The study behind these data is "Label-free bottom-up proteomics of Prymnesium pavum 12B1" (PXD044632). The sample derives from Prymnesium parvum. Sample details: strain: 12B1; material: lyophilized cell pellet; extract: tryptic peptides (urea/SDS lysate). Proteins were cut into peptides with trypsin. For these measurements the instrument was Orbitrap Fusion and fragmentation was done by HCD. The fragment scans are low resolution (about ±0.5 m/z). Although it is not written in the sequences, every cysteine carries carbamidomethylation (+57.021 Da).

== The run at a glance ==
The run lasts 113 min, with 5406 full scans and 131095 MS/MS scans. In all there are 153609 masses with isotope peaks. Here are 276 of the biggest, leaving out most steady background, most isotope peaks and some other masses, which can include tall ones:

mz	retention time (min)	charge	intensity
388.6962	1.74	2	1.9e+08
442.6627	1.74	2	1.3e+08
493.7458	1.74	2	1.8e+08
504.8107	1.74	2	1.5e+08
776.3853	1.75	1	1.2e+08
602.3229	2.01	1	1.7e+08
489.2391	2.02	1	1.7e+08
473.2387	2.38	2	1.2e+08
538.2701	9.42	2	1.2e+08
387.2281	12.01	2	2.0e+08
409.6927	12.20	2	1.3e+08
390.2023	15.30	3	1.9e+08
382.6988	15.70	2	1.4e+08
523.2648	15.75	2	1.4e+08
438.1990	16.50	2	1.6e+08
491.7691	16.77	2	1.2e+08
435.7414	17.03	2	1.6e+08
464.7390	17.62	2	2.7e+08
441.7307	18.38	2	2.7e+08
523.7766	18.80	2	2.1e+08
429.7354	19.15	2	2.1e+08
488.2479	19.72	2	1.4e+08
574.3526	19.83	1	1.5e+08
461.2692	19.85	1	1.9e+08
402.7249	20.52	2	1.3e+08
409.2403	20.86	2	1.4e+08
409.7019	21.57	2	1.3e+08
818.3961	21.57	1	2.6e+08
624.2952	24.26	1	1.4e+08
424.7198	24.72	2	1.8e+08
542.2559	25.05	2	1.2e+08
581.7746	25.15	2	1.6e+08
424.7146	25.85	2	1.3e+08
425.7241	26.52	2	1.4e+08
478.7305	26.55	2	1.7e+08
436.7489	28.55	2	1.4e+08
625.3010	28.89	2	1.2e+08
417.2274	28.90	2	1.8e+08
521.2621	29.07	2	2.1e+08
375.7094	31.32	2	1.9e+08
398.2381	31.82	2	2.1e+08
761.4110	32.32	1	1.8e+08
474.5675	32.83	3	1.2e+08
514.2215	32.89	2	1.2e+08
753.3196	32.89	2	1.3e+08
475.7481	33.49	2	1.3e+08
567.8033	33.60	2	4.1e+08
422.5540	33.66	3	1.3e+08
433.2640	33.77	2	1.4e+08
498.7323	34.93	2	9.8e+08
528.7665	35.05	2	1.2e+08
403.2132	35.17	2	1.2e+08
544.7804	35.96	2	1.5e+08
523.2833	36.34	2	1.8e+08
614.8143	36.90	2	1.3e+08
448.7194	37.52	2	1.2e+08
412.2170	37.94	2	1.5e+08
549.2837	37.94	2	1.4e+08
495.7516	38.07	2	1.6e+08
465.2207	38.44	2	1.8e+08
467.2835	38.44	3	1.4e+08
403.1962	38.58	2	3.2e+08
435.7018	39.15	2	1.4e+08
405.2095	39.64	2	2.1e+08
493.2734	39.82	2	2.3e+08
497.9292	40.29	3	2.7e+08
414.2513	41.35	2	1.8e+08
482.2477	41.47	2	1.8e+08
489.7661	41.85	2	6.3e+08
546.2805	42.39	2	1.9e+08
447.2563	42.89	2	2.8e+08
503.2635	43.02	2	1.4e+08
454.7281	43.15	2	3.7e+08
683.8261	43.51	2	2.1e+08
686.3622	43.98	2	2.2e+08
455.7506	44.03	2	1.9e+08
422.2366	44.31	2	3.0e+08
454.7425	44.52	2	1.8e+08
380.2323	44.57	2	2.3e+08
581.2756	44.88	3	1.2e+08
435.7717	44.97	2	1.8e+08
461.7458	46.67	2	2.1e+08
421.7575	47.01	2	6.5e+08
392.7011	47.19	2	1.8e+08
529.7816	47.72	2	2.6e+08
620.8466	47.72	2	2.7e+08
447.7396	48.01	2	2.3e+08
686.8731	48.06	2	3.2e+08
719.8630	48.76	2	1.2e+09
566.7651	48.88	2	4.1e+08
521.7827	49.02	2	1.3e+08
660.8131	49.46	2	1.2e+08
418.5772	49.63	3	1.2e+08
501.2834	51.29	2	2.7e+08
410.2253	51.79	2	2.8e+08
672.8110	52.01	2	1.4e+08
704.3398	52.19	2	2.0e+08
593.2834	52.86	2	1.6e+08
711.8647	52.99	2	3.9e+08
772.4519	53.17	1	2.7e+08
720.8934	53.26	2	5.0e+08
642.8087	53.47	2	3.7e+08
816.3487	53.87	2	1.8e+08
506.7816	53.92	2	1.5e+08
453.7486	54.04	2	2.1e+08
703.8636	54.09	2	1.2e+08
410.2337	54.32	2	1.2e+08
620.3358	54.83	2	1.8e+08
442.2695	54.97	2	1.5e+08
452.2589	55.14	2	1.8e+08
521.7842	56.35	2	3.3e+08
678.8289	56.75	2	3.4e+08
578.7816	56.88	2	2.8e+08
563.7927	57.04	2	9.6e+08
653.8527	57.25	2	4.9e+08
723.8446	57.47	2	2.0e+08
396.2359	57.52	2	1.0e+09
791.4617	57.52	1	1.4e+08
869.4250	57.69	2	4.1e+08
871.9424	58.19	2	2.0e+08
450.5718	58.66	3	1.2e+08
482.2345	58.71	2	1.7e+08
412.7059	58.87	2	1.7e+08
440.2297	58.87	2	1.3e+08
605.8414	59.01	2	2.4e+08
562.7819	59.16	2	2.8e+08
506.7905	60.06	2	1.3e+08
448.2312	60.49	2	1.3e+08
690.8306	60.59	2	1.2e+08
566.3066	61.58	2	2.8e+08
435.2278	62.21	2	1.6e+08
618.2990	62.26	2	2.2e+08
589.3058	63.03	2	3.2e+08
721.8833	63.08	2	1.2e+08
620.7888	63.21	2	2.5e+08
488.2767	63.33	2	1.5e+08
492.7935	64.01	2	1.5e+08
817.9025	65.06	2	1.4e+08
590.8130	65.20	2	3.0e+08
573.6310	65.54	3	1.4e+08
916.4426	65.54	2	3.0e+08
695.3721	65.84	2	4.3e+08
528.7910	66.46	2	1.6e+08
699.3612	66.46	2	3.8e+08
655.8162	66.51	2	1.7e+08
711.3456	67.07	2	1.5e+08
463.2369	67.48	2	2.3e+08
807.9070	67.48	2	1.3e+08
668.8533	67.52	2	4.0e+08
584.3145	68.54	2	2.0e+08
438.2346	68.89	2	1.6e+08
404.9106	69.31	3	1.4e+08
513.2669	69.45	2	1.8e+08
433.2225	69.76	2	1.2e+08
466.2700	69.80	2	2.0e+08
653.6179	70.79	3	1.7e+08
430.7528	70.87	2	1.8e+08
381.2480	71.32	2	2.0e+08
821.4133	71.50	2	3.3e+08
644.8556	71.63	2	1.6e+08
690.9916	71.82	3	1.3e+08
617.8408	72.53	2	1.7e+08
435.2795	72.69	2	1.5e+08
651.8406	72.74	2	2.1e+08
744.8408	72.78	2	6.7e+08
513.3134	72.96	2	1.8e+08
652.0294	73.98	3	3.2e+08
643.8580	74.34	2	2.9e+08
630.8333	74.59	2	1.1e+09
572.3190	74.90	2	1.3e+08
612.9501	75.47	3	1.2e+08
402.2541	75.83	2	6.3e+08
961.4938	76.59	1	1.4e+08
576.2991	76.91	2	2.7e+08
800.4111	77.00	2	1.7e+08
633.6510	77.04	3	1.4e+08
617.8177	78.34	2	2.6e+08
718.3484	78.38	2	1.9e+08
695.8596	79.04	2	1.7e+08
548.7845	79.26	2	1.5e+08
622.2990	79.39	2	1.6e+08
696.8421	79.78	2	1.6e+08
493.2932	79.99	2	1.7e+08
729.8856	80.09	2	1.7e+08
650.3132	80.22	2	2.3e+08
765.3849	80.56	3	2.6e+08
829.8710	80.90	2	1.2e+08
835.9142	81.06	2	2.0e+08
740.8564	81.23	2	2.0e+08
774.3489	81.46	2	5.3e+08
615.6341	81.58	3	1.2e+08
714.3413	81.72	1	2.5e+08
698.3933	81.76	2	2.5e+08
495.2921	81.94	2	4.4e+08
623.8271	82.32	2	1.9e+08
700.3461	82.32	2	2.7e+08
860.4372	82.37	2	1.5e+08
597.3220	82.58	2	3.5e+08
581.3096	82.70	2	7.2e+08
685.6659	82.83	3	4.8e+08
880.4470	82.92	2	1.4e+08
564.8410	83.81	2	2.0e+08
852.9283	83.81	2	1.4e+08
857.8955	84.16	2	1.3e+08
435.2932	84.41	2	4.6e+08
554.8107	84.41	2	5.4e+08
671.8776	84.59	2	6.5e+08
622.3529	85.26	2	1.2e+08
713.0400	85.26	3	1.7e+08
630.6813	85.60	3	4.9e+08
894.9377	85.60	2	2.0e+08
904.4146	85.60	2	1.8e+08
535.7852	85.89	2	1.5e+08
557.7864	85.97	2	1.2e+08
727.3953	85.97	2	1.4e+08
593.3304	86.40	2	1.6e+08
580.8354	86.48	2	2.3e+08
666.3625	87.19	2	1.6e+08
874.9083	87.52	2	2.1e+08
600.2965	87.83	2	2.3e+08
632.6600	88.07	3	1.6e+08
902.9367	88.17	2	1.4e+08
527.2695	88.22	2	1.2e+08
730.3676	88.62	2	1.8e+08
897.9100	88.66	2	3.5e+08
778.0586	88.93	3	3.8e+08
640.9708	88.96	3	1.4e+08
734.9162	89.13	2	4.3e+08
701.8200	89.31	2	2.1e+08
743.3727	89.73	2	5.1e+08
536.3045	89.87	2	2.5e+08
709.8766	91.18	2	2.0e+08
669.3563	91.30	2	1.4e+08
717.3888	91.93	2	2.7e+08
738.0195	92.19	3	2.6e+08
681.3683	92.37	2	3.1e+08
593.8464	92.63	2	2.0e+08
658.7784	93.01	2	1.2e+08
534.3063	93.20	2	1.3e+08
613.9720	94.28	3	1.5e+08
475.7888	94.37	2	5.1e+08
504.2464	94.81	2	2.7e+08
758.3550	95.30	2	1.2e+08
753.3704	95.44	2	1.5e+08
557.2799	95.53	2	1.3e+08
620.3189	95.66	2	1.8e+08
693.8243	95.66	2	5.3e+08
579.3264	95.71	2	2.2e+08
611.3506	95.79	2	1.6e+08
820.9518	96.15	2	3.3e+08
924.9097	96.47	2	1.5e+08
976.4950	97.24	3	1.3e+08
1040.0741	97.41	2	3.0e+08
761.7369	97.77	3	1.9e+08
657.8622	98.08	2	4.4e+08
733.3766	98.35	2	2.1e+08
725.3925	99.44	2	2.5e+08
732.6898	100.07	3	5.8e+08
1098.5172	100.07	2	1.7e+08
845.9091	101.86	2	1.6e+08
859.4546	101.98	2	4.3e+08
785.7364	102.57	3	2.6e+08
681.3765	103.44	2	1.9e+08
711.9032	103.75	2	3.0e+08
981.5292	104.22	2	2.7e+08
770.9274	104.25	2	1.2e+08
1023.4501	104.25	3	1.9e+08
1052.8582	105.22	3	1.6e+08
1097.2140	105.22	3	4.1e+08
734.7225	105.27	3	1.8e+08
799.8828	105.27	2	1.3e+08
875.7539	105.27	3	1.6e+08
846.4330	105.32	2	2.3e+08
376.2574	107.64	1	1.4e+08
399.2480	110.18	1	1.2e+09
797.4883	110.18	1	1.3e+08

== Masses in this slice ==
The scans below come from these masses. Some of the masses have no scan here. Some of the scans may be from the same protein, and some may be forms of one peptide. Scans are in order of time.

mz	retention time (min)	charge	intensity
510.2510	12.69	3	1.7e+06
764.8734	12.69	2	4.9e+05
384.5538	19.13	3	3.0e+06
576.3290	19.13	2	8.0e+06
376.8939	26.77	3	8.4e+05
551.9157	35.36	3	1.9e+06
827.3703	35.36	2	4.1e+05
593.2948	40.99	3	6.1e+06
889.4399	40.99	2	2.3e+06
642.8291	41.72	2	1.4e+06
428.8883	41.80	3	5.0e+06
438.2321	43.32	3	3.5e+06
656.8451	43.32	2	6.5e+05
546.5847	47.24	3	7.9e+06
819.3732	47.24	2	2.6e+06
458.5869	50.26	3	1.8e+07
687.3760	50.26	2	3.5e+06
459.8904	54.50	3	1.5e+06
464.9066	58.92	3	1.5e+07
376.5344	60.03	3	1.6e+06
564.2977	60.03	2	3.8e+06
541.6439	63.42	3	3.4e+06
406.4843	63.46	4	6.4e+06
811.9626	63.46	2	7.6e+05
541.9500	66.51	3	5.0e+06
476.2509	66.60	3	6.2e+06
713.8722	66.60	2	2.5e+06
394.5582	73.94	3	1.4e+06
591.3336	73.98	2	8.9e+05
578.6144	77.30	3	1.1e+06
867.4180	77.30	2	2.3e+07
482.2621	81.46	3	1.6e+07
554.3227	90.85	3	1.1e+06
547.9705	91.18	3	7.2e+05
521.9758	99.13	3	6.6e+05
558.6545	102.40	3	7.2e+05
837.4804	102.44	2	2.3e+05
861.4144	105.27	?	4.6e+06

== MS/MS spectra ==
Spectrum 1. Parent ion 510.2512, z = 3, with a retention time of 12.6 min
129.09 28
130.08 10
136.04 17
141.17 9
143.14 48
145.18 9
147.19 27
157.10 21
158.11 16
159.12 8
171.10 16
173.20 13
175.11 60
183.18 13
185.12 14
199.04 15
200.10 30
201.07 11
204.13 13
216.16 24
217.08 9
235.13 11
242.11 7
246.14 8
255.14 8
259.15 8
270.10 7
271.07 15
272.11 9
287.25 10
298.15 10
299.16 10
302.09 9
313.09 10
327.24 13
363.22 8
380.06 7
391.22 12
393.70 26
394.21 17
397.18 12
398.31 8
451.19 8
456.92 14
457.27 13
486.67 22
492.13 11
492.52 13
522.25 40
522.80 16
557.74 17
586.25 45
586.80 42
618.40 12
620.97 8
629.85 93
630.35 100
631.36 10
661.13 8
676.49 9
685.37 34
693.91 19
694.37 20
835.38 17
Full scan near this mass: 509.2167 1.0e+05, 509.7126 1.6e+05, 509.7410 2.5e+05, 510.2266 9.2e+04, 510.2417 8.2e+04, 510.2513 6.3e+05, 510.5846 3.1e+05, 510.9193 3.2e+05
Ions assigned: 175.11 = y1 | 391.22 = y3 | 630.35 = y6 | 451.19 = y8++ | 522.25 = y10++ | 557.74 = y11++ | 586.25 = y12++ | 629.85 = y13++ | 693.91 = y14++ | 143.14 = b2 | 271.07 = b3 | 157.10 = y1-H2O | 620.97 = y13-H2O++ | 397.18 = b5-H2O | 363.22 = b9-H2O++ | 486.67 = y9++ or y15+++ | 631.36 = y6 isotope
Best match: AAQSGAAADRPAASER
Probability correct: 99%
Source protein: EF-hand domain-containing protein (AB1Y20_001298, A0AB34K7X4)

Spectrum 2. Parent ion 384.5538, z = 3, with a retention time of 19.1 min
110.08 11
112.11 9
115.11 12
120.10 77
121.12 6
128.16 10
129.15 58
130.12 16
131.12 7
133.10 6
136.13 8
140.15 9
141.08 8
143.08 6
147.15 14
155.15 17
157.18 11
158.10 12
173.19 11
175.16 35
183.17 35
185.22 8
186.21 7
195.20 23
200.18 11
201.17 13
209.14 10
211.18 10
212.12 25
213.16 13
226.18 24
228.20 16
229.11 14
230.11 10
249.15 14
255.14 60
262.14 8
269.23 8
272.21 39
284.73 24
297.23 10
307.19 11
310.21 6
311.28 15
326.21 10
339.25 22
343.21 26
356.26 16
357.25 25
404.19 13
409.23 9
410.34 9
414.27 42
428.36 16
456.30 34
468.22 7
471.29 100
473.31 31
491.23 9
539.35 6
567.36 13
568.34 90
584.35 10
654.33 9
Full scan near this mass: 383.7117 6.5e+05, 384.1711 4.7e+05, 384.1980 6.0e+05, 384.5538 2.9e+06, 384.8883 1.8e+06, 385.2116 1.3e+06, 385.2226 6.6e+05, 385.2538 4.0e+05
Ions assigned: 175.16 = y1 | 272.21 = y2 | 343.21 = y3 | 414.27 = y4 | 471.29 = y5 | 568.34 = y6 | 284.73 = y6++ | 228.20 = b2 | 357.25 = b3 | 456.30 = b4 | 584.35 = b5 | 158.10 = y1-NH3 | 255.14 = y2-NH3 | 326.21 = y3-NH3 | 211.18 = b2-NH3 | 339.25 = b3-H2O | 200.18 = a2 | 428.36 = a4
Best match: KVEVQPGAAPR
Probability correct: 99%
Source protein: Uncharacterized protein (AB1Y20_009519, A0AB34K4G8)

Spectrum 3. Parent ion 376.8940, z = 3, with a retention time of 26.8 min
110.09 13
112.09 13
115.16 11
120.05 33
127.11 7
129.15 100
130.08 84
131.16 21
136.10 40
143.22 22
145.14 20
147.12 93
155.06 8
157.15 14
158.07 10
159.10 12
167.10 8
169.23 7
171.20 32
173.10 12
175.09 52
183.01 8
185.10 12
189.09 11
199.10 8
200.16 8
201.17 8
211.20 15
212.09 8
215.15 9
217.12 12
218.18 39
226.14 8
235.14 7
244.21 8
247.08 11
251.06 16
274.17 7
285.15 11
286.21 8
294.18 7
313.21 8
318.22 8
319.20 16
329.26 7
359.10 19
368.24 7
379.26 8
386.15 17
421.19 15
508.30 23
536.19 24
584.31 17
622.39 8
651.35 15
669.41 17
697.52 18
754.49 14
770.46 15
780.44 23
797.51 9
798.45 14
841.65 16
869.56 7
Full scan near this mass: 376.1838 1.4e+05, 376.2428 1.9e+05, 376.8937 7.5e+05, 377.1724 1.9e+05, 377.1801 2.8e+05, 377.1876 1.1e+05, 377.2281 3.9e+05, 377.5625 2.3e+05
Ions assigned: 147.12 = y1 | 218.18 = y2 | 319.20 = y3 | 508.30 = y10++ | 171.20 = b2 | 697.52 = b7 | 129.15 = y1-H2O | 200.16 = y2-H2O | 143.22 = a2 | 244.21 = a3
Best match: IGTARPTLTAK
Probability correct: 99%
Source protein: RGS domain-containing protein (AB1Y20_018271, A0AB34JPF9)

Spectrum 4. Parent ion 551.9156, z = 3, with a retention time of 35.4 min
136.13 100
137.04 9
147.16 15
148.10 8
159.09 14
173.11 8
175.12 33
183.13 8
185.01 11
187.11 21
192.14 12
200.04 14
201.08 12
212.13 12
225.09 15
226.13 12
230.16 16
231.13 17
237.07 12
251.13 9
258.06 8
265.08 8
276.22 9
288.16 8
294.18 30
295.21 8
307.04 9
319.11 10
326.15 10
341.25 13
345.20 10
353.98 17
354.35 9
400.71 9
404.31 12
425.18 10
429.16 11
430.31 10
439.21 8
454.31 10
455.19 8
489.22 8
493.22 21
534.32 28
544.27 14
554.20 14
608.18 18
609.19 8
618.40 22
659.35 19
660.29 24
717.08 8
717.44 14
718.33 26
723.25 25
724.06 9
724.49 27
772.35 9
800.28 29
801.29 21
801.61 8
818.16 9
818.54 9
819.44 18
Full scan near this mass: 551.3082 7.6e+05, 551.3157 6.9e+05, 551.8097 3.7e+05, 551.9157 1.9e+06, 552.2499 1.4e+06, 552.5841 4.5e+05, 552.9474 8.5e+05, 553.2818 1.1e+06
Ions assigned: 147.16 = y1 | 294.18 = y2 | 493.22 = y4 | 608.18 = y5 | 723.25 = y6 | 265.08 = b2 | 489.22 = b4 | 618.40 = b5 | 717.44 = b6 | 818.54 = b7 | 237.07 = a2 | 136.13 = imm Y | 609.19 = y5 isotope | 724.06 = y6 isotope
Best match: YTSHEVTIDDAQM[Oxidation]K
Probability correct: 99%
Source protein: EF-hand domain-containing protein (AB1Y20_013672, A0AB34IHZ3)

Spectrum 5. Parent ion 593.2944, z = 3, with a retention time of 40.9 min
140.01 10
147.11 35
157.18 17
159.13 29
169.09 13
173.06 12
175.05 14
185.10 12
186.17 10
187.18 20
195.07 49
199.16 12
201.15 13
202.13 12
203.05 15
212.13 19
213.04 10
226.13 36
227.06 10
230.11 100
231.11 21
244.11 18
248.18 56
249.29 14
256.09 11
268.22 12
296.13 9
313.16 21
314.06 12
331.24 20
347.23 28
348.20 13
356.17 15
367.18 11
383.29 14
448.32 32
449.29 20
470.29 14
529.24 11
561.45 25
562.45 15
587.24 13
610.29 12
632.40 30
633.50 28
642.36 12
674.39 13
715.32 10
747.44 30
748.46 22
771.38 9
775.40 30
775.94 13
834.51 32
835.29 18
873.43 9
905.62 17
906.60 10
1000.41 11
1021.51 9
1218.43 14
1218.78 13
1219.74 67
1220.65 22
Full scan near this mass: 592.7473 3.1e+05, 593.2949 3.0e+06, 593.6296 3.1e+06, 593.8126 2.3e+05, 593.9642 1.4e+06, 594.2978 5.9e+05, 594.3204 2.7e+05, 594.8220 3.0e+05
Ions assigned: 147.11 = y1 | 248.18 = y2 | 347.23 = y3 | 448.32 = y4 | 632.40 = y6 | 747.44 = y7 | 834.51 = y8 | 905.62 = y9 | 1218.78 = y12 | 610.29 = y12++ | 230.11 = b2 | 873.43 = b8 | 212.13 = b2-H2O | 561.45 = y5 or y11++ | 906.60 = y9 isotope
Best match: TQSDKPTDASDALTVTK
Probability correct: 99%
Source protein: Nucleosome assembly protein (AB1Y20_002231, A0AB34JB57)

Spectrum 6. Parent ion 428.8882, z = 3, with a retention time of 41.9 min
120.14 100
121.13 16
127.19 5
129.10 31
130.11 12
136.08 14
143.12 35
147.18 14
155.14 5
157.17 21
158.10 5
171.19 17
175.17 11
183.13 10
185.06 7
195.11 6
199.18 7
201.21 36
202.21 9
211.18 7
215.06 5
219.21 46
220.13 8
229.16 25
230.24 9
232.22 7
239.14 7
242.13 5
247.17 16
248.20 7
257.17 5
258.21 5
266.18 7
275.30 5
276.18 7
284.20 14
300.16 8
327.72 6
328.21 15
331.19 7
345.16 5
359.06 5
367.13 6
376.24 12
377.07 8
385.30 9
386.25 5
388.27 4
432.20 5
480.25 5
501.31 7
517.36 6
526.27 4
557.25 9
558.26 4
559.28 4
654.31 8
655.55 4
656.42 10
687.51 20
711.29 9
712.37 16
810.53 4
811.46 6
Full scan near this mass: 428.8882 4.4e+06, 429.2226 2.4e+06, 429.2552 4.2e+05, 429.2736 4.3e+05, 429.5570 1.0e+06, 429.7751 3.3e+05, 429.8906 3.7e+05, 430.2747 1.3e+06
Ions assigned: 147.18 = y1 | 284.20 = y2 | 385.30 = y3 | 557.25 = y5 | 654.31 = y6 | 327.72 = y6++ | 711.29 = y7 | 810.53 = y8 | 247.17 = b2 | 376.24 = b3 | 501.31 = b10++ | 129.10 = y1-H2O | 266.18 = y2-H2O | 229.16 = b2-H2O | 219.21 = a2 | 120.14 = imm F | 558.26 = y5 isotope
Best match: FVEVVGPGDTHK
Probability correct: 99%
Source protein: Uncharacterized protein (AB1Y20_009519, A0AB34K4G8)

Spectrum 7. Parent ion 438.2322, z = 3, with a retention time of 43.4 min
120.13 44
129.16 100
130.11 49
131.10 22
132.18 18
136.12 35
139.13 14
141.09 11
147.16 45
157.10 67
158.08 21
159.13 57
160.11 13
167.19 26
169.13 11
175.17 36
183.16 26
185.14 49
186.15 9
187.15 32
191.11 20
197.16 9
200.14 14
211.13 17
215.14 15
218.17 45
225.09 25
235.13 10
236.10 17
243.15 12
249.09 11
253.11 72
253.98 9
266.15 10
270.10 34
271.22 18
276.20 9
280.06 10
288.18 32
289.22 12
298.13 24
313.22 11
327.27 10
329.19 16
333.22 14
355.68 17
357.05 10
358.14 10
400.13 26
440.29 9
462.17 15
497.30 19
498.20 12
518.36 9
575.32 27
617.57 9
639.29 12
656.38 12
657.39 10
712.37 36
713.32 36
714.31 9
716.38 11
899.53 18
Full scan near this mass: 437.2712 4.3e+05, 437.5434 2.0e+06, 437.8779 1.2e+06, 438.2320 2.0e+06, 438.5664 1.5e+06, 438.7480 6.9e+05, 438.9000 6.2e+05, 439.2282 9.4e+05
Ions assigned: 147.16 = y1 | 218.17 = y2 | 333.22 = y3 | 167.19 = y3++ | 462.17 = y4 | 575.32 = y5 | 288.18 = y5++ | 253.11 = b2 | 400.13 = b3 | 313.22 = b5++ | 129.16 = y1-H2O | 200.14 = y2-H2O | 235.13 = b2-H2O | 225.09 = a2 | 120.13 = imm F
Best match: DHFKPILEDAK
Probability correct: 99%
Source protein: EF-hand domain-containing protein (AB1Y20_013672, A0AB34IHZ3)

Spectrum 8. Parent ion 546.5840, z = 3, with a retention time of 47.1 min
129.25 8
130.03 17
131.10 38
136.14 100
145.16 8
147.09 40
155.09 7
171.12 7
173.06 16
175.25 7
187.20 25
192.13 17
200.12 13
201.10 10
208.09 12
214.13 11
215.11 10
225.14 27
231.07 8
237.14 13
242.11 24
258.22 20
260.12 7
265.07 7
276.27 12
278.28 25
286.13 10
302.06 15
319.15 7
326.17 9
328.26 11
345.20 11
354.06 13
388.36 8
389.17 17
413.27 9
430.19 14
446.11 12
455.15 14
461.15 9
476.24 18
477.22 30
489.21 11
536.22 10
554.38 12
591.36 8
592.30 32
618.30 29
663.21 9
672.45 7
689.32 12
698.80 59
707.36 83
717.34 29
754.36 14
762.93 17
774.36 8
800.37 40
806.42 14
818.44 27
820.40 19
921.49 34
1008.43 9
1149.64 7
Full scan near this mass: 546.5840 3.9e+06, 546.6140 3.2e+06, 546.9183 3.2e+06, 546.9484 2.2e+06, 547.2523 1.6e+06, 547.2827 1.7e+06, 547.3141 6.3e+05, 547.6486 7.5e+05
Compared with scan 4, this peptide measures about 15.99 Da lighter. Shared peaks include that scan's b2, b4, b5, b6, b7 and y1. Moved by the same mass: scan 4's y2 to 278.28, y4 to 477.22, y5 to 592.30, y6 to 707.36.
Ions assigned: 147.09 = y1 | 278.28 = y2 | 477.22 = y4 | 592.30 = y5 | 707.36 = y6 | 820.40 = y7 | 921.49 = y8 | 1149.64 = y10 | 265.07 = b2 | 489.21 = b4 | 618.30 = b5 | 717.34 = b6 | 818.44 = b7 | 260.12 = y2-H2O | 388.36 = y3-H2O | 800.37 = b7-H2O | 237.14 = a2 | 461.15 = y8++ or a4 | 689.32 = y6-H2O or a6 | 136.14 = imm Y
Best match: YTSHEVTIDDAQMK
Probability correct: 99%
Source protein: EF-hand domain-containing protein (AB1Y20_013672, A0AB34IHZ3)

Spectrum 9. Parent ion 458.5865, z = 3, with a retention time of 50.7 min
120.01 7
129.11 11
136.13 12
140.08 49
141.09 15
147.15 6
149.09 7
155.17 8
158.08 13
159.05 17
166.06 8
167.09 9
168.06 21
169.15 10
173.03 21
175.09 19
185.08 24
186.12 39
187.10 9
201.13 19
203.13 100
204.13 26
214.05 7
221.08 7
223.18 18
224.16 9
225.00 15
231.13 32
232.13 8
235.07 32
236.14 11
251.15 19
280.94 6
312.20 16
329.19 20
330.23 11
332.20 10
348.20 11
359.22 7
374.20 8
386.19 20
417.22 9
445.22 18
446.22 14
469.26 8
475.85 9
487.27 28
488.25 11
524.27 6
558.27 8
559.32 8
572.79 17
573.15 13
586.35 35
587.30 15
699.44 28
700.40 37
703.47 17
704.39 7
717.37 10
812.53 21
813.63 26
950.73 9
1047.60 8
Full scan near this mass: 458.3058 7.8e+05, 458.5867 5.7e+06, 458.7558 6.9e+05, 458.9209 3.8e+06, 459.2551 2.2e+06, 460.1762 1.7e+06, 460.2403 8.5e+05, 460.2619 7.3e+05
Ions assigned: 175.09 = y1 | 329.19 = y3 | 487.27 = y5 | 586.35 = y6 | 699.44 = y7 | 812.53 = y8 | 524.27 = y10++ | 231.13 = b2 | 158.08 = y1-NH3 | 312.20 = y3-NH3 | 469.26 = y5-H2O | 203.13 = a2 | 488.25 = y5 isotope | 587.30 = y6 isotope
Best match: TEPPHIIVGTPGR
Probability correct: 99%
Source protein: RNA helicase (AB1Y20_005435, A0AB34J456)

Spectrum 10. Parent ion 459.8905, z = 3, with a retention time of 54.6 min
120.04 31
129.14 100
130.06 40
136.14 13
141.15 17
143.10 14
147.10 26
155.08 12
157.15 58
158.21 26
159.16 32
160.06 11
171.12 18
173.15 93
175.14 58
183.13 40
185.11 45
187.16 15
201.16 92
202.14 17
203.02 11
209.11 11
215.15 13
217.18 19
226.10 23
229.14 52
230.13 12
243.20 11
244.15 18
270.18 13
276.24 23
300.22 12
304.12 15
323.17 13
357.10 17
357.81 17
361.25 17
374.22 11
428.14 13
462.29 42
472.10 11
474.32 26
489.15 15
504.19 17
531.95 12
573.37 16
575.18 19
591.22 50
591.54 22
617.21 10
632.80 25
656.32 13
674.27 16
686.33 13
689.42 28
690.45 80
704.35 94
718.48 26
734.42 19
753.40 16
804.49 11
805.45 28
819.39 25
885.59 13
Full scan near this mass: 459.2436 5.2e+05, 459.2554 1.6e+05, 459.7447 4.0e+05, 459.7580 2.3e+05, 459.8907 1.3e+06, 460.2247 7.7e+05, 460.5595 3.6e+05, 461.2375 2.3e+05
Ions assigned: 175.14 = y1 | 276.24 = y2 | 462.29 = y3 | 591.22 = y4 | 704.35 = y5 | 474.32 = y7++ | 531.95 = y8++ | 632.80 = y10++ | 229.14 = b2 | 674.27 = b6 | 157.15 = y1-H2O | 656.32 = b6-H2O | 201.16 = a2 | 159.16 = imm W
Best match: LDSDDKIEWTR
Probability correct: 99%
Source protein: Phosphotyrosine protein phosphatase I domain-containing protein (AB1Y20_011434, A0AB34IQ34)

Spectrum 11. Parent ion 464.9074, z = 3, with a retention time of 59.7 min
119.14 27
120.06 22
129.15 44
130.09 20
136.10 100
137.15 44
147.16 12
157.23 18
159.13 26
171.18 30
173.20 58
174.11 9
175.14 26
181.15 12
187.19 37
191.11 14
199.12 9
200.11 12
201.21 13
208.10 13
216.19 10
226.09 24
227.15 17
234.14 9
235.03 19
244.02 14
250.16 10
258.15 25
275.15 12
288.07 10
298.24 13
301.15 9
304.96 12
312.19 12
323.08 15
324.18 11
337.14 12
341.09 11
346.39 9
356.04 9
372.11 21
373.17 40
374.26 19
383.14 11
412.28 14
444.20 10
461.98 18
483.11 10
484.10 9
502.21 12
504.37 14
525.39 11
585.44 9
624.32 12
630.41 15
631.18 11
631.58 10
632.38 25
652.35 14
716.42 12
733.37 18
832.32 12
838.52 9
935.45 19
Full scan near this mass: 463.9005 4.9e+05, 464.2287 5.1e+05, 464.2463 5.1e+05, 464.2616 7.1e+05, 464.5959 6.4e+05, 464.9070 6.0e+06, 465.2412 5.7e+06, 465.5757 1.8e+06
Ions assigned: none
Best match: unknown

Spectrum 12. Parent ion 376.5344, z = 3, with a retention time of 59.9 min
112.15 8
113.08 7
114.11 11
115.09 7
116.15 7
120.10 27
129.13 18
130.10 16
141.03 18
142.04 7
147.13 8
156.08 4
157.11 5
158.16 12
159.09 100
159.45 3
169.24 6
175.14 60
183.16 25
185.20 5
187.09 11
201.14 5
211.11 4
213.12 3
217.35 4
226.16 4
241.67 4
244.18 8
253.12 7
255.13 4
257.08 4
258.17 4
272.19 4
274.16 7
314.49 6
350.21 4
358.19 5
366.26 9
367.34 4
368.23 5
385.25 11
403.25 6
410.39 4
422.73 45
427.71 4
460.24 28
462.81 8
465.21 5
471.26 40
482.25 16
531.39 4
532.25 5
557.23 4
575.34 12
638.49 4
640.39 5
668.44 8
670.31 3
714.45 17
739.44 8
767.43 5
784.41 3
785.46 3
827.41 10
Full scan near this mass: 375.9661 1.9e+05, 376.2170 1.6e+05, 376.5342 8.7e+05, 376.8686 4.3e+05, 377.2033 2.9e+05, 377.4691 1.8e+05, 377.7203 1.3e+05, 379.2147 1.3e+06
Ions assigned: 175.14 = y1 | 274.16 = y2 | 460.24 = y3 | 575.34 = y4 | 366.26 = y5++ | 422.73 = y6++ | 471.26 = y7++ | 187.09 = b2 | 668.44 = b6 | 427.71 = b7++ | 157.11 = y1-H2O | 158.16 = y1-NH3 | 159.09 = imm W
Best match: DAPIRDWVR
Probability correct: 98%
Source protein: Isocitrate dehydrogenase (NADP(+)) (AB1Y20_004663, A0AB34IZW7)

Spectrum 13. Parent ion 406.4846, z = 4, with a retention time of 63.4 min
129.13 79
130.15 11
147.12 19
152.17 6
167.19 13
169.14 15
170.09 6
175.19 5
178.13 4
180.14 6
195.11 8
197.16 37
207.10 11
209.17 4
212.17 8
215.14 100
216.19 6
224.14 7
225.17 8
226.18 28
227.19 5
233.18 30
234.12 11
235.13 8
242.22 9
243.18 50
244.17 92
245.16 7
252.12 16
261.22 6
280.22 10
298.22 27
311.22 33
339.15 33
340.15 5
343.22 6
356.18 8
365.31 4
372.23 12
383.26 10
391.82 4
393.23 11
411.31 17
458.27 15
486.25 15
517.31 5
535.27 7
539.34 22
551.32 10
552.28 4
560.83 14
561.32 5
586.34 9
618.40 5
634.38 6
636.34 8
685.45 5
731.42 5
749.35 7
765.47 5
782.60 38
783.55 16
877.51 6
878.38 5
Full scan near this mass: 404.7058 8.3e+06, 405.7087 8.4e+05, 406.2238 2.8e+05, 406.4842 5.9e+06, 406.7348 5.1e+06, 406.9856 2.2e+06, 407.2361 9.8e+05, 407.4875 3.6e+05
Ions assigned: 147.12 = y1 | 244.17 = y2 | 372.23 = y3 | 586.34 = y5 | 685.45 = y6 | 343.22 = y6++ | 782.60 = y7 | 391.82 = y7++ | 517.31 = y10++ | 634.38 = y12++ | 243.18 = b2 | 356.18 = b3 | 252.12 = b4++ | 129.13 = y1-H2O | 226.18 = y2-H2O | 765.47 = y7-NH3 | 225.17 = b2-H2O | 215.14 = a2 | 560.83 = y11++ or b11-H2O++ | 783.55 = y7 isotope
Best match: IELFSGGHPVTLKPK
Probability correct: 99%
Source protein: Isocitrate dehydrogenase (NADP(+)) (AB1Y20_004663, A0AB34IZW7)

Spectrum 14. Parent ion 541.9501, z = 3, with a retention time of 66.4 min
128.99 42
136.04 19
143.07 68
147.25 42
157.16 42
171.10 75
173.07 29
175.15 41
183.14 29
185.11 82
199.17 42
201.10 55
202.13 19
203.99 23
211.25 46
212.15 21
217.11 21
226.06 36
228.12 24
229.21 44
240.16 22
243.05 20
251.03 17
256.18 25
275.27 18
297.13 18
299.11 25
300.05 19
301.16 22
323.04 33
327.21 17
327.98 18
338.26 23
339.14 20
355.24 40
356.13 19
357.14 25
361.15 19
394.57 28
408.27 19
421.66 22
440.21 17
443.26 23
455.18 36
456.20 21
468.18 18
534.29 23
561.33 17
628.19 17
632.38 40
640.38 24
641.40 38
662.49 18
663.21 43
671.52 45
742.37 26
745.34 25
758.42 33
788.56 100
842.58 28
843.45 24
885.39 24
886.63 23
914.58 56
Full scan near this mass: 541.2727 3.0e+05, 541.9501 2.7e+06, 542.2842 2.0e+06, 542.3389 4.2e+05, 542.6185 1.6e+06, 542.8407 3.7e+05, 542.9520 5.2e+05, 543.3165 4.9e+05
Ions assigned: none
Best match: unknown

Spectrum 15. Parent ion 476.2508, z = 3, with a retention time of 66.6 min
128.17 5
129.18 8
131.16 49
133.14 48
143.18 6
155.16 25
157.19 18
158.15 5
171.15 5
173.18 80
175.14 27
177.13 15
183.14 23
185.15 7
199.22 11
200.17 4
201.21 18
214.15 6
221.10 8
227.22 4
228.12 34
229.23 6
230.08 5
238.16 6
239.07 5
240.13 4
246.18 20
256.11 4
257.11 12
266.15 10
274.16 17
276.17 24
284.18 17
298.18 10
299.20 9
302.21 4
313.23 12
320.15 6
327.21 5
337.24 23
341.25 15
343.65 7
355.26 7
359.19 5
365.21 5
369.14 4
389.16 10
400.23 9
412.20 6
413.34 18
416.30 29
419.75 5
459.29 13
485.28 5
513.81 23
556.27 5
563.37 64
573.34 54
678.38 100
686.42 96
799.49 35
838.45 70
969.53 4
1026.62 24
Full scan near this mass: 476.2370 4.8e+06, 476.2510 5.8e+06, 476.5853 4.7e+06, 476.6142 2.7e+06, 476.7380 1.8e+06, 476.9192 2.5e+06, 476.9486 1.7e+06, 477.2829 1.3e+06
Ions assigned: 175.14 = y1 | 276.17 = y2 | 413.34 = y3 | 573.34 = y4 | 686.42 = y5 | 799.49 = y6 | 400.23 = y6++ | 969.53 = y8 | 485.28 = y8++ | 1026.62 = y9 | 513.81 = y9++ | 563.37 = y10++ | 201.21 = b2 | 302.21 = b3 | 157.19 = y1-H2O | 556.27 = y4-NH3 | 183.14 = b2-H2O | 284.18 = b3-H2O | 173.18 = a2 | 274.16 = a3
Best match: EATVGGLILCHTR
Probability correct: 99%
Source protein: RNA helicase (AB1Y20_005435, A0AB34J456)

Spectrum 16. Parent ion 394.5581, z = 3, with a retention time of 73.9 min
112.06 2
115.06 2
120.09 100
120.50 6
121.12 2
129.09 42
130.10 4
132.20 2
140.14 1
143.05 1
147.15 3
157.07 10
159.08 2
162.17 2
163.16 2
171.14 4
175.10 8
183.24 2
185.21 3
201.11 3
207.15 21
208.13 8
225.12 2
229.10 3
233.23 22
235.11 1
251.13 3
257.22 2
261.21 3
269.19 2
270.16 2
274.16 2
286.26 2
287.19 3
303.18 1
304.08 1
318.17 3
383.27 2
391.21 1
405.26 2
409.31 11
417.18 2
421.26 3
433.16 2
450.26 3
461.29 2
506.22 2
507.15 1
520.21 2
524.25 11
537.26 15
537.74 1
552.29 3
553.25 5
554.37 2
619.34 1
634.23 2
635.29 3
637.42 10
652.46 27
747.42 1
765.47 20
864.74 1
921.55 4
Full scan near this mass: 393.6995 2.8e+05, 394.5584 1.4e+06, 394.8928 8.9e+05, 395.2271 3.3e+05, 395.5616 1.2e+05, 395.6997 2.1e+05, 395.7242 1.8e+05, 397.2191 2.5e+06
Ions assigned: 147.15 = y1 | 450.26 = y3 | 537.26 = y4 | 652.46 = y5 | 765.47 = y6 | 921.55 = y8 | 461.29 = y8++ | 261.21 = b2 | 318.17 = b3 | 129.09 = y1-H2O | 286.26 = y2-NH3 | 233.23 = a2 | 120.09 = imm F
Best match: FIGVIDSFRK
Probability correct: 99%
Source protein: Uncharacterized protein (AB1Y20_009519, A0AB34K4G8)

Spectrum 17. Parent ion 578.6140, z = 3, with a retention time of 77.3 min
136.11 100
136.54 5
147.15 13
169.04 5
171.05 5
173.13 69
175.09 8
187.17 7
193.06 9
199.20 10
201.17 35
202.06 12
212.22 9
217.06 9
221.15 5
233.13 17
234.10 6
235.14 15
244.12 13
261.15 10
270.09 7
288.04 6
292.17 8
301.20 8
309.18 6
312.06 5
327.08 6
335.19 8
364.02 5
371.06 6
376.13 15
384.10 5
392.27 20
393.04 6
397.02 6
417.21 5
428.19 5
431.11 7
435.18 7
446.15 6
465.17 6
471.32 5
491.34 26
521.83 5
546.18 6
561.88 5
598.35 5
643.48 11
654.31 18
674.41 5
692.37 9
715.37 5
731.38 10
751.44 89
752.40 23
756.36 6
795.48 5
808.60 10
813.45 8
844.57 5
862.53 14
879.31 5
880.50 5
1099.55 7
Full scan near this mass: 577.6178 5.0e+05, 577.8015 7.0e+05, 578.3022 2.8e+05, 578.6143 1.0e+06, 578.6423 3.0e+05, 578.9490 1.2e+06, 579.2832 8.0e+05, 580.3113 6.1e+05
Ions assigned: 147.15 = y1 | 335.19 = y3 | 392.27 = y4 | 491.34 = y5 | 654.31 = y6 | 751.44 = y7 | 521.83 = y9++ | 1099.55 = y10 | 201.17 = b2 | 435.18 = b4 | 692.37 = b7 | 428.19 = b8++ | 417.21 = b4-H2O | 674.41 = b7-H2O | 173.13 = a2 | 136.11 = imm Y | 752.40 = y7 isotope
Best match: TVFSEAGYQPYVGSTK
Probability correct: 98%
Source protein: Nodulation protein E (AB1Y20_014637, A0AB34IBD7)

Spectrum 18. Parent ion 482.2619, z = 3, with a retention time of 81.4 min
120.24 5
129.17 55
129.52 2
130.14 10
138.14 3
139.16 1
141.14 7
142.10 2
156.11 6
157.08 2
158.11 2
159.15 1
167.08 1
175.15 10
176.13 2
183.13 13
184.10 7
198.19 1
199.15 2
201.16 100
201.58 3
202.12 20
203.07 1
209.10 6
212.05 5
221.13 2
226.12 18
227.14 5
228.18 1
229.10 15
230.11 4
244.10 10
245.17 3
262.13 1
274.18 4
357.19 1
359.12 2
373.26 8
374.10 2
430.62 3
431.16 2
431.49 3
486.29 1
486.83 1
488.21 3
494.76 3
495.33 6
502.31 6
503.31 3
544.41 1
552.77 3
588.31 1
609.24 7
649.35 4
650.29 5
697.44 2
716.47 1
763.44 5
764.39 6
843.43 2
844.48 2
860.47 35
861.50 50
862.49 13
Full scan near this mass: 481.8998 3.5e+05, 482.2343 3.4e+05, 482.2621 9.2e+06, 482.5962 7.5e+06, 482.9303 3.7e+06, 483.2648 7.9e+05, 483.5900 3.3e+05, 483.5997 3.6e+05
Ions assigned: 175.15 = y1 | 274.18 = y2 | 373.26 = y3 | 502.31 = y4 | 649.35 = y5 | 763.44 = y6 | 860.47 = y7 | 494.76 = y8++ | 229.10 = b2 | 843.43 = y7-NH3 | 201.16 = a2 | 374.10 = y3 isotope | 844.48 = y7-NH3 isotope
Best match: DLLDKPNFEVVR
Probability correct: 99%
Source protein: NAD-dependent epimerase/dehydratase domain-containing protein (AB1Y20_006443, A0AB34J0P3)

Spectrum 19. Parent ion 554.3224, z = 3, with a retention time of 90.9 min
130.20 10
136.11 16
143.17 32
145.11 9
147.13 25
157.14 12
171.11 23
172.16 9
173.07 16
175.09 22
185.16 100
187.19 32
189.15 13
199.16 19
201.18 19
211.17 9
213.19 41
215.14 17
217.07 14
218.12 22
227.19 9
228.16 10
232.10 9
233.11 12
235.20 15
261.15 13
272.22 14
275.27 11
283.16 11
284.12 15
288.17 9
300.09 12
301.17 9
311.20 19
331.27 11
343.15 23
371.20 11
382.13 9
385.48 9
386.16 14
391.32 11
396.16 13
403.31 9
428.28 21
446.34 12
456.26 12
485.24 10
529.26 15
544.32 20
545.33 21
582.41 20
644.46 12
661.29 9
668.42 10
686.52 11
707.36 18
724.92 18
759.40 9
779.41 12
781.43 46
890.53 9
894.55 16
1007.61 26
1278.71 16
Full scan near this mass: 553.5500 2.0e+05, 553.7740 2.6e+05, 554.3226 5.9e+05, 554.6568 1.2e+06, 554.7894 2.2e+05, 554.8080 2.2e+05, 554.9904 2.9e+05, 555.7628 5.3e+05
Ions assigned: 147.13 = y1 | 218.12 = y2 | 331.27 = y3 | 428.28 = y4 | 529.26 = y5 | 644.46 = y6 | 781.43 = y7 | 391.32 = y7++ | 894.55 = y8 | 1007.61 = y9 | 582.41 = y11++ | 1278.71 = y12 | 724.92 = y14++ | 213.19 = b2 | 284.12 = b3 | 201.18 = y2-NH3 | 185.16 = a2
Best match: VLAVDGVLLHDTPLAK
Probability correct: 99%
Source protein: non-specific serine/threonine protein kinase (AB1Y20_005262, A0AB34J621)

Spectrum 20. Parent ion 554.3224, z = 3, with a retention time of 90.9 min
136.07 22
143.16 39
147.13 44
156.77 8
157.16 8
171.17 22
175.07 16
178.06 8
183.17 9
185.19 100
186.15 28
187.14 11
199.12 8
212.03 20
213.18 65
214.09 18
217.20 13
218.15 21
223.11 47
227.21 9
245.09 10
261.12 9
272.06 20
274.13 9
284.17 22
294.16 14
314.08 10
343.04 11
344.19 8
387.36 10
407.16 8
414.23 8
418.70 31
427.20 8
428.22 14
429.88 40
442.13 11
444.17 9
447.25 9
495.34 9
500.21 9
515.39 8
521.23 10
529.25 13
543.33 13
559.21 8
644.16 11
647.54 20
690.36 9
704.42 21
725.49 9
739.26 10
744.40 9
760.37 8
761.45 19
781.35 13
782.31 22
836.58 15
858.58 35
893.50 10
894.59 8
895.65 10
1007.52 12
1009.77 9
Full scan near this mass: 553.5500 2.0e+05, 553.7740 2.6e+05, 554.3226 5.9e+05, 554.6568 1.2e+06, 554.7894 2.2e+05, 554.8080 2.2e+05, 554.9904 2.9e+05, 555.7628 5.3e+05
Same precursor as scan 19 and at about the same time. Recurring here: scan 19's b2, b3, y1, y2, y4, y5 and y9.
Ions assigned: 147.13 = y1 | 218.15 = y2 | 428.22 = y4 | 529.25 = y5 | 1007.52 = y9 | 427.20 = y12+++ | 213.18 = b2 | 284.17 = b3 | 185.19 = a2 | 781.35 = y7 or y15++
Best match: VLAVDGVLLHDTPLAK
Probability correct: 99%
Source protein: non-specific serine/threonine protein kinase (AB1Y20_005262, A0AB34J621)

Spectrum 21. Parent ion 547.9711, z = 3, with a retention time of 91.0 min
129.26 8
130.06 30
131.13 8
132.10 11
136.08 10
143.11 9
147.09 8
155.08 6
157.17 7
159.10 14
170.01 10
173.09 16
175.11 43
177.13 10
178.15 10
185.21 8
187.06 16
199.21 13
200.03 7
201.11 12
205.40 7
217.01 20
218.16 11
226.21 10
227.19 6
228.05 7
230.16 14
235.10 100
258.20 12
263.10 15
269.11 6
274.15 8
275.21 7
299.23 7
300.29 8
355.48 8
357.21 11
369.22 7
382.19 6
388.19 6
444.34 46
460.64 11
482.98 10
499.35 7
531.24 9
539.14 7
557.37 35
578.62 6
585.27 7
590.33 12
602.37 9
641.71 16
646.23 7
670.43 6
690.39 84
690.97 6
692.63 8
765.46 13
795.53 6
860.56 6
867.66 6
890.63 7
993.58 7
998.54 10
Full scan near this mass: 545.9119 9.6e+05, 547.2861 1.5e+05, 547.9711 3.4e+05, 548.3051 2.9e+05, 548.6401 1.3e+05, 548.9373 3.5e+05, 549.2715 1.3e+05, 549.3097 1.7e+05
Ions assigned: 175.11 = y1 | 274.15 = y2 | 444.34 = y4 | 557.37 = y5 | 670.43 = y6 | 998.54 = y10 | 641.71 = y12++ | 690.39 = y13++ | 460.64 = y13+++ | 263.10 = b2 | 132.10 = b2++ | 157.17 = y1-H2O | 369.22 = y3-H2O | 235.10 = a2
Best match: DFPQRPGSSLLGLVR
Probability correct: 99%
Source protein: Ion transport domain-containing protein (AB1Y20_010086, A0AB34K3W2)

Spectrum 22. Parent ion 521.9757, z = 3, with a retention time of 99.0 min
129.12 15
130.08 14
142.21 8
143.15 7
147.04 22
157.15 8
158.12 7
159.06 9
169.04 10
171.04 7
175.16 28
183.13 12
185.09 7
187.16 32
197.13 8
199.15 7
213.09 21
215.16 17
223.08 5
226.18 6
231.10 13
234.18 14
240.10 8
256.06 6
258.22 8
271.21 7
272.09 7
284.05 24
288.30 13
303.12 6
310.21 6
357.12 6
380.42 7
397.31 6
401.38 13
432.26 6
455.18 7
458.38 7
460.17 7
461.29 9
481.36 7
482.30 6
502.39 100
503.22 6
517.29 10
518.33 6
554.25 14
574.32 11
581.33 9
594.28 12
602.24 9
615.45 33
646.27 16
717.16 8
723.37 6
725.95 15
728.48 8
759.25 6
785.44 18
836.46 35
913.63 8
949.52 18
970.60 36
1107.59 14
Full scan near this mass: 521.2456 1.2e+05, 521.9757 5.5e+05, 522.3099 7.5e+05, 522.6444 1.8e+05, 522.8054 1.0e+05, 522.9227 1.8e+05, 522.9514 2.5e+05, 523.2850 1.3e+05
Ions assigned: 175.16 = y1 | 288.30 = y2 | 401.38 = y3 | 502.39 = y4 | 615.45 = y5 | 728.48 = y6 | 913.63 = y8 | 970.60 = y9 | 1107.59 = y10 | 554.25 = y10++ | 725.95 = y13++ | 215.16 = b2 | 594.28 = b5 | 836.46 = b8 | 949.52 = b9 | 157.15 = y1-H2O | 271.21 = y2-NH3 | 197.13 = b2-H2O | 187.16 = a2 | 503.22 = y4 isotope
Best match: ITELHGANLLTLLR
Probability correct: 99%
Source protein: Methyltransferase domain-containing protein (AB1Y20_002631, A0AB34JBR0)

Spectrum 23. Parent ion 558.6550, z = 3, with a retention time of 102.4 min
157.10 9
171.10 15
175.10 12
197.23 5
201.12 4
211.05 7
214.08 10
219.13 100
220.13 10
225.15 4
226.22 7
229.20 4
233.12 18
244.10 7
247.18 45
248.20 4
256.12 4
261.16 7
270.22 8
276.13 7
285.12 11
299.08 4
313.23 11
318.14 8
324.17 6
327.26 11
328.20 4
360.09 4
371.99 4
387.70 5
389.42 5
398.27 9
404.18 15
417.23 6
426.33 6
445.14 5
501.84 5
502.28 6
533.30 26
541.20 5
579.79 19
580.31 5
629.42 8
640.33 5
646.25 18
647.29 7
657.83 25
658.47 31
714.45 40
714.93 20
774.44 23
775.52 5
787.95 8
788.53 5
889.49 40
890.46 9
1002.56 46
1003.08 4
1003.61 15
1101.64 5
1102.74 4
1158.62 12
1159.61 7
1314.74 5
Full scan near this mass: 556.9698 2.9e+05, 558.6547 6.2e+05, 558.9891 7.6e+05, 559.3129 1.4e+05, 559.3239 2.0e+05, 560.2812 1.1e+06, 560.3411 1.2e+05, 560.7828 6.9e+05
Ions assigned: 175.10 = y1 | 276.13 = y2 | 404.18 = y3 | 533.30 = y4 | 646.25 = y5 | 774.44 = y6 | 387.70 = y6++ | 889.49 = y7 | 445.14 = y7++ | 1002.56 = y8 | 502.28 = y8++ | 1101.64 = y9 | 1158.62 = y10 | 579.79 = y10++ | 629.42 = y11++ | 1314.74 = y12 | 657.83 = y12++ | 714.45 = y13++ | 787.95 = y14++ | 247.18 = b2 | 360.09 = b3 | 417.23 = b4 | 157.10 = y1-H2O | 229.20 = b2-H2O | 219.13 = a2 | 647.29 = y5 isotope | 775.52 = y6 isotope | 890.46 = y7 isotope | 1102.74 = y9 isotope | 1159.61 = y10 isotope
Best match: VFLGVGVLDKLEQTR
Probability correct: 99%
Source protein: Uncharacterized protein (AB1Y20_009519, A0AB34K4G8)

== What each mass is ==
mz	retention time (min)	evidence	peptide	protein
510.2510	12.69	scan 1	AAQSGAAADRPAASER	EF-hand domain-containing protein (A0AB34K7X4)
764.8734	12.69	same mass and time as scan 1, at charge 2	AAQSGAAADRPAASER	EF-hand domain-containing protein (A0AB34K7X4)
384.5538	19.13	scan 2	KVEVQPGAAPR	Uncharacterized protein (A0AB34K4G8)
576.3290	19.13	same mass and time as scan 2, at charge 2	KVEVQPGAAPR	Uncharacterized protein (A0AB34K4G8)
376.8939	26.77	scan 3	IGTARPTLTAK	RGS domain-containing protein (A0AB34JPF9)
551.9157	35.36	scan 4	YTSHEVTIDDAQM[Oxidation]K	EF-hand domain-containing protein (A0AB34IHZ3)
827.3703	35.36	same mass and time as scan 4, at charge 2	YTSHEVTIDDAQM[Oxidation]K	EF-hand domain-containing protein (A0AB34IHZ3)
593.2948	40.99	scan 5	TQSDKPTDASDALTVTK	Nucleosome assembly protein (A0AB34JB57)
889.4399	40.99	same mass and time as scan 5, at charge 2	TQSDKPTDASDALTVTK	Nucleosome assembly protein (A0AB34JB57)
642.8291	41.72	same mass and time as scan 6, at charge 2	FVEVVGPGDTHK	Uncharacterized protein (A0AB34K4G8)
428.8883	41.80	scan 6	FVEVVGPGDTHK	Uncharacterized protein (A0AB34K4G8)
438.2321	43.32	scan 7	DHFKPILEDAK	EF-hand domain-containing protein (A0AB34IHZ3)
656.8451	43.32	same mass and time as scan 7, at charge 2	DHFKPILEDAK	EF-hand domain-containing protein (A0AB34IHZ3)
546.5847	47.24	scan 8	YTSHEVTIDDAQMK	EF-hand domain-containing protein (A0AB34IHZ3)
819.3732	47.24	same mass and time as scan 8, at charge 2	YTSHEVTIDDAQMK	EF-hand domain-containing protein (A0AB34IHZ3)
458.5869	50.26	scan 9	TEPPHIIVGTPGR	RNA helicase (A0AB34J456)
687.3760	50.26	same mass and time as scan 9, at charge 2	TEPPHIIVGTPGR	RNA helicase (A0AB34J456)
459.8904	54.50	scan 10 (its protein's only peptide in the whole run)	LDSDDKIEWTR	Phosphotyrosine protein phosphatase I domain-containing protein (A0AB34IQ34) (rests on one peptide)
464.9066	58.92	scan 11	unknown	-
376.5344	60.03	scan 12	DAPIRDWVR	Isocitrate dehydrogenase (NADP(+)) (A0AB34IZW7)
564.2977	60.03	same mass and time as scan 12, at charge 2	DAPIRDWVR	Isocitrate dehydrogenase (NADP(+)) (A0AB34IZW7)
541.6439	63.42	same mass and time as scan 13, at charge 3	IELFSGGHPVTLKPK	Isocitrate dehydrogenase (NADP(+)) (A0AB34IZW7)
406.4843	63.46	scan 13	IELFSGGHPVTLKPK	Isocitrate dehydrogenase (NADP(+)) (A0AB34IZW7)
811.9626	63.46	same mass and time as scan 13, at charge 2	IELFSGGHPVTLKPK	Isocitrate dehydrogenase (NADP(+)) (A0AB34IZW7)
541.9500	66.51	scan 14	unknown	-
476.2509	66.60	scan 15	EATVGGLILCHTR	RNA helicase (A0AB34J456)
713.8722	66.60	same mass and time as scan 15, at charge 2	EATVGGLILCHTR	RNA helicase (A0AB34J456)
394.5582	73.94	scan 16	FIGVIDSFRK	Uncharacterized protein (A0AB34K4G8)
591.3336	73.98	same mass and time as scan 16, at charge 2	FIGVIDSFRK	Uncharacterized protein (A0AB34K4G8)
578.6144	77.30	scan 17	TVFSEAGYQPYVGSTK	Nodulation protein E (A0AB34IBD7)
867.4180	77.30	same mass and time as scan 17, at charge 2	TVFSEAGYQPYVGSTK	Nodulation protein E (A0AB34IBD7)
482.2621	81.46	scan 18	DLLDKPNFEVVR	NAD-dependent epimerase/dehydratase domain-containing protein (A0AB34J0P3)
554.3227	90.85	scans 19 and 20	VLAVDGVLLHDTPLAK	non-specific serine/threonine protein kinase (A0AB34J621)
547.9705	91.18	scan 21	DFPQRPGSSLLGLVR	Ion transport domain-containing protein (A0AB34K3W2)
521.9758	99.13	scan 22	ITELHGANLLTLLR	Methyltransferase domain-containing protein (A0AB34JBR0)
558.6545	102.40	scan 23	VFLGVGVLDKLEQTR	Uncharacterized protein (A0AB34K4G8)
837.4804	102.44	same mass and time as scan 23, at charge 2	VFLGVGVLDKLEQTR	Uncharacterized protein (A0AB34K4G8)
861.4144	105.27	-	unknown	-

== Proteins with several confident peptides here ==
- Scans 2, 6, 16 and 23: 4 peptides of Uncharacterized protein (AB1Y20_009519, A0AB34K4G8). These scans cover residues 545-554, 660-674, 1120-1130 and 1190-1201 of its 1374 residues.
- Scans 4, 7 and 8: 2 peptides of EF-hand domain-containing protein (AB1Y20_013672, A0AB34IHZ3). These scans cover residues 78-88 and 197-210 of its 677 residues.
- Scans 9 and 15: 2 peptides of RNA helicase (AB1Y20_005435, A0AB34J456). These scans cover residues 106-118 and 158-170 of its 420 residues.
- Scans 12 and 13: 2 peptides of Isocitrate dehydrogenase (NADP(+)) (AB1Y20_004663, A0AB34IZW7). These scans cover residues 212-226 and 477-485 of its 746 residues.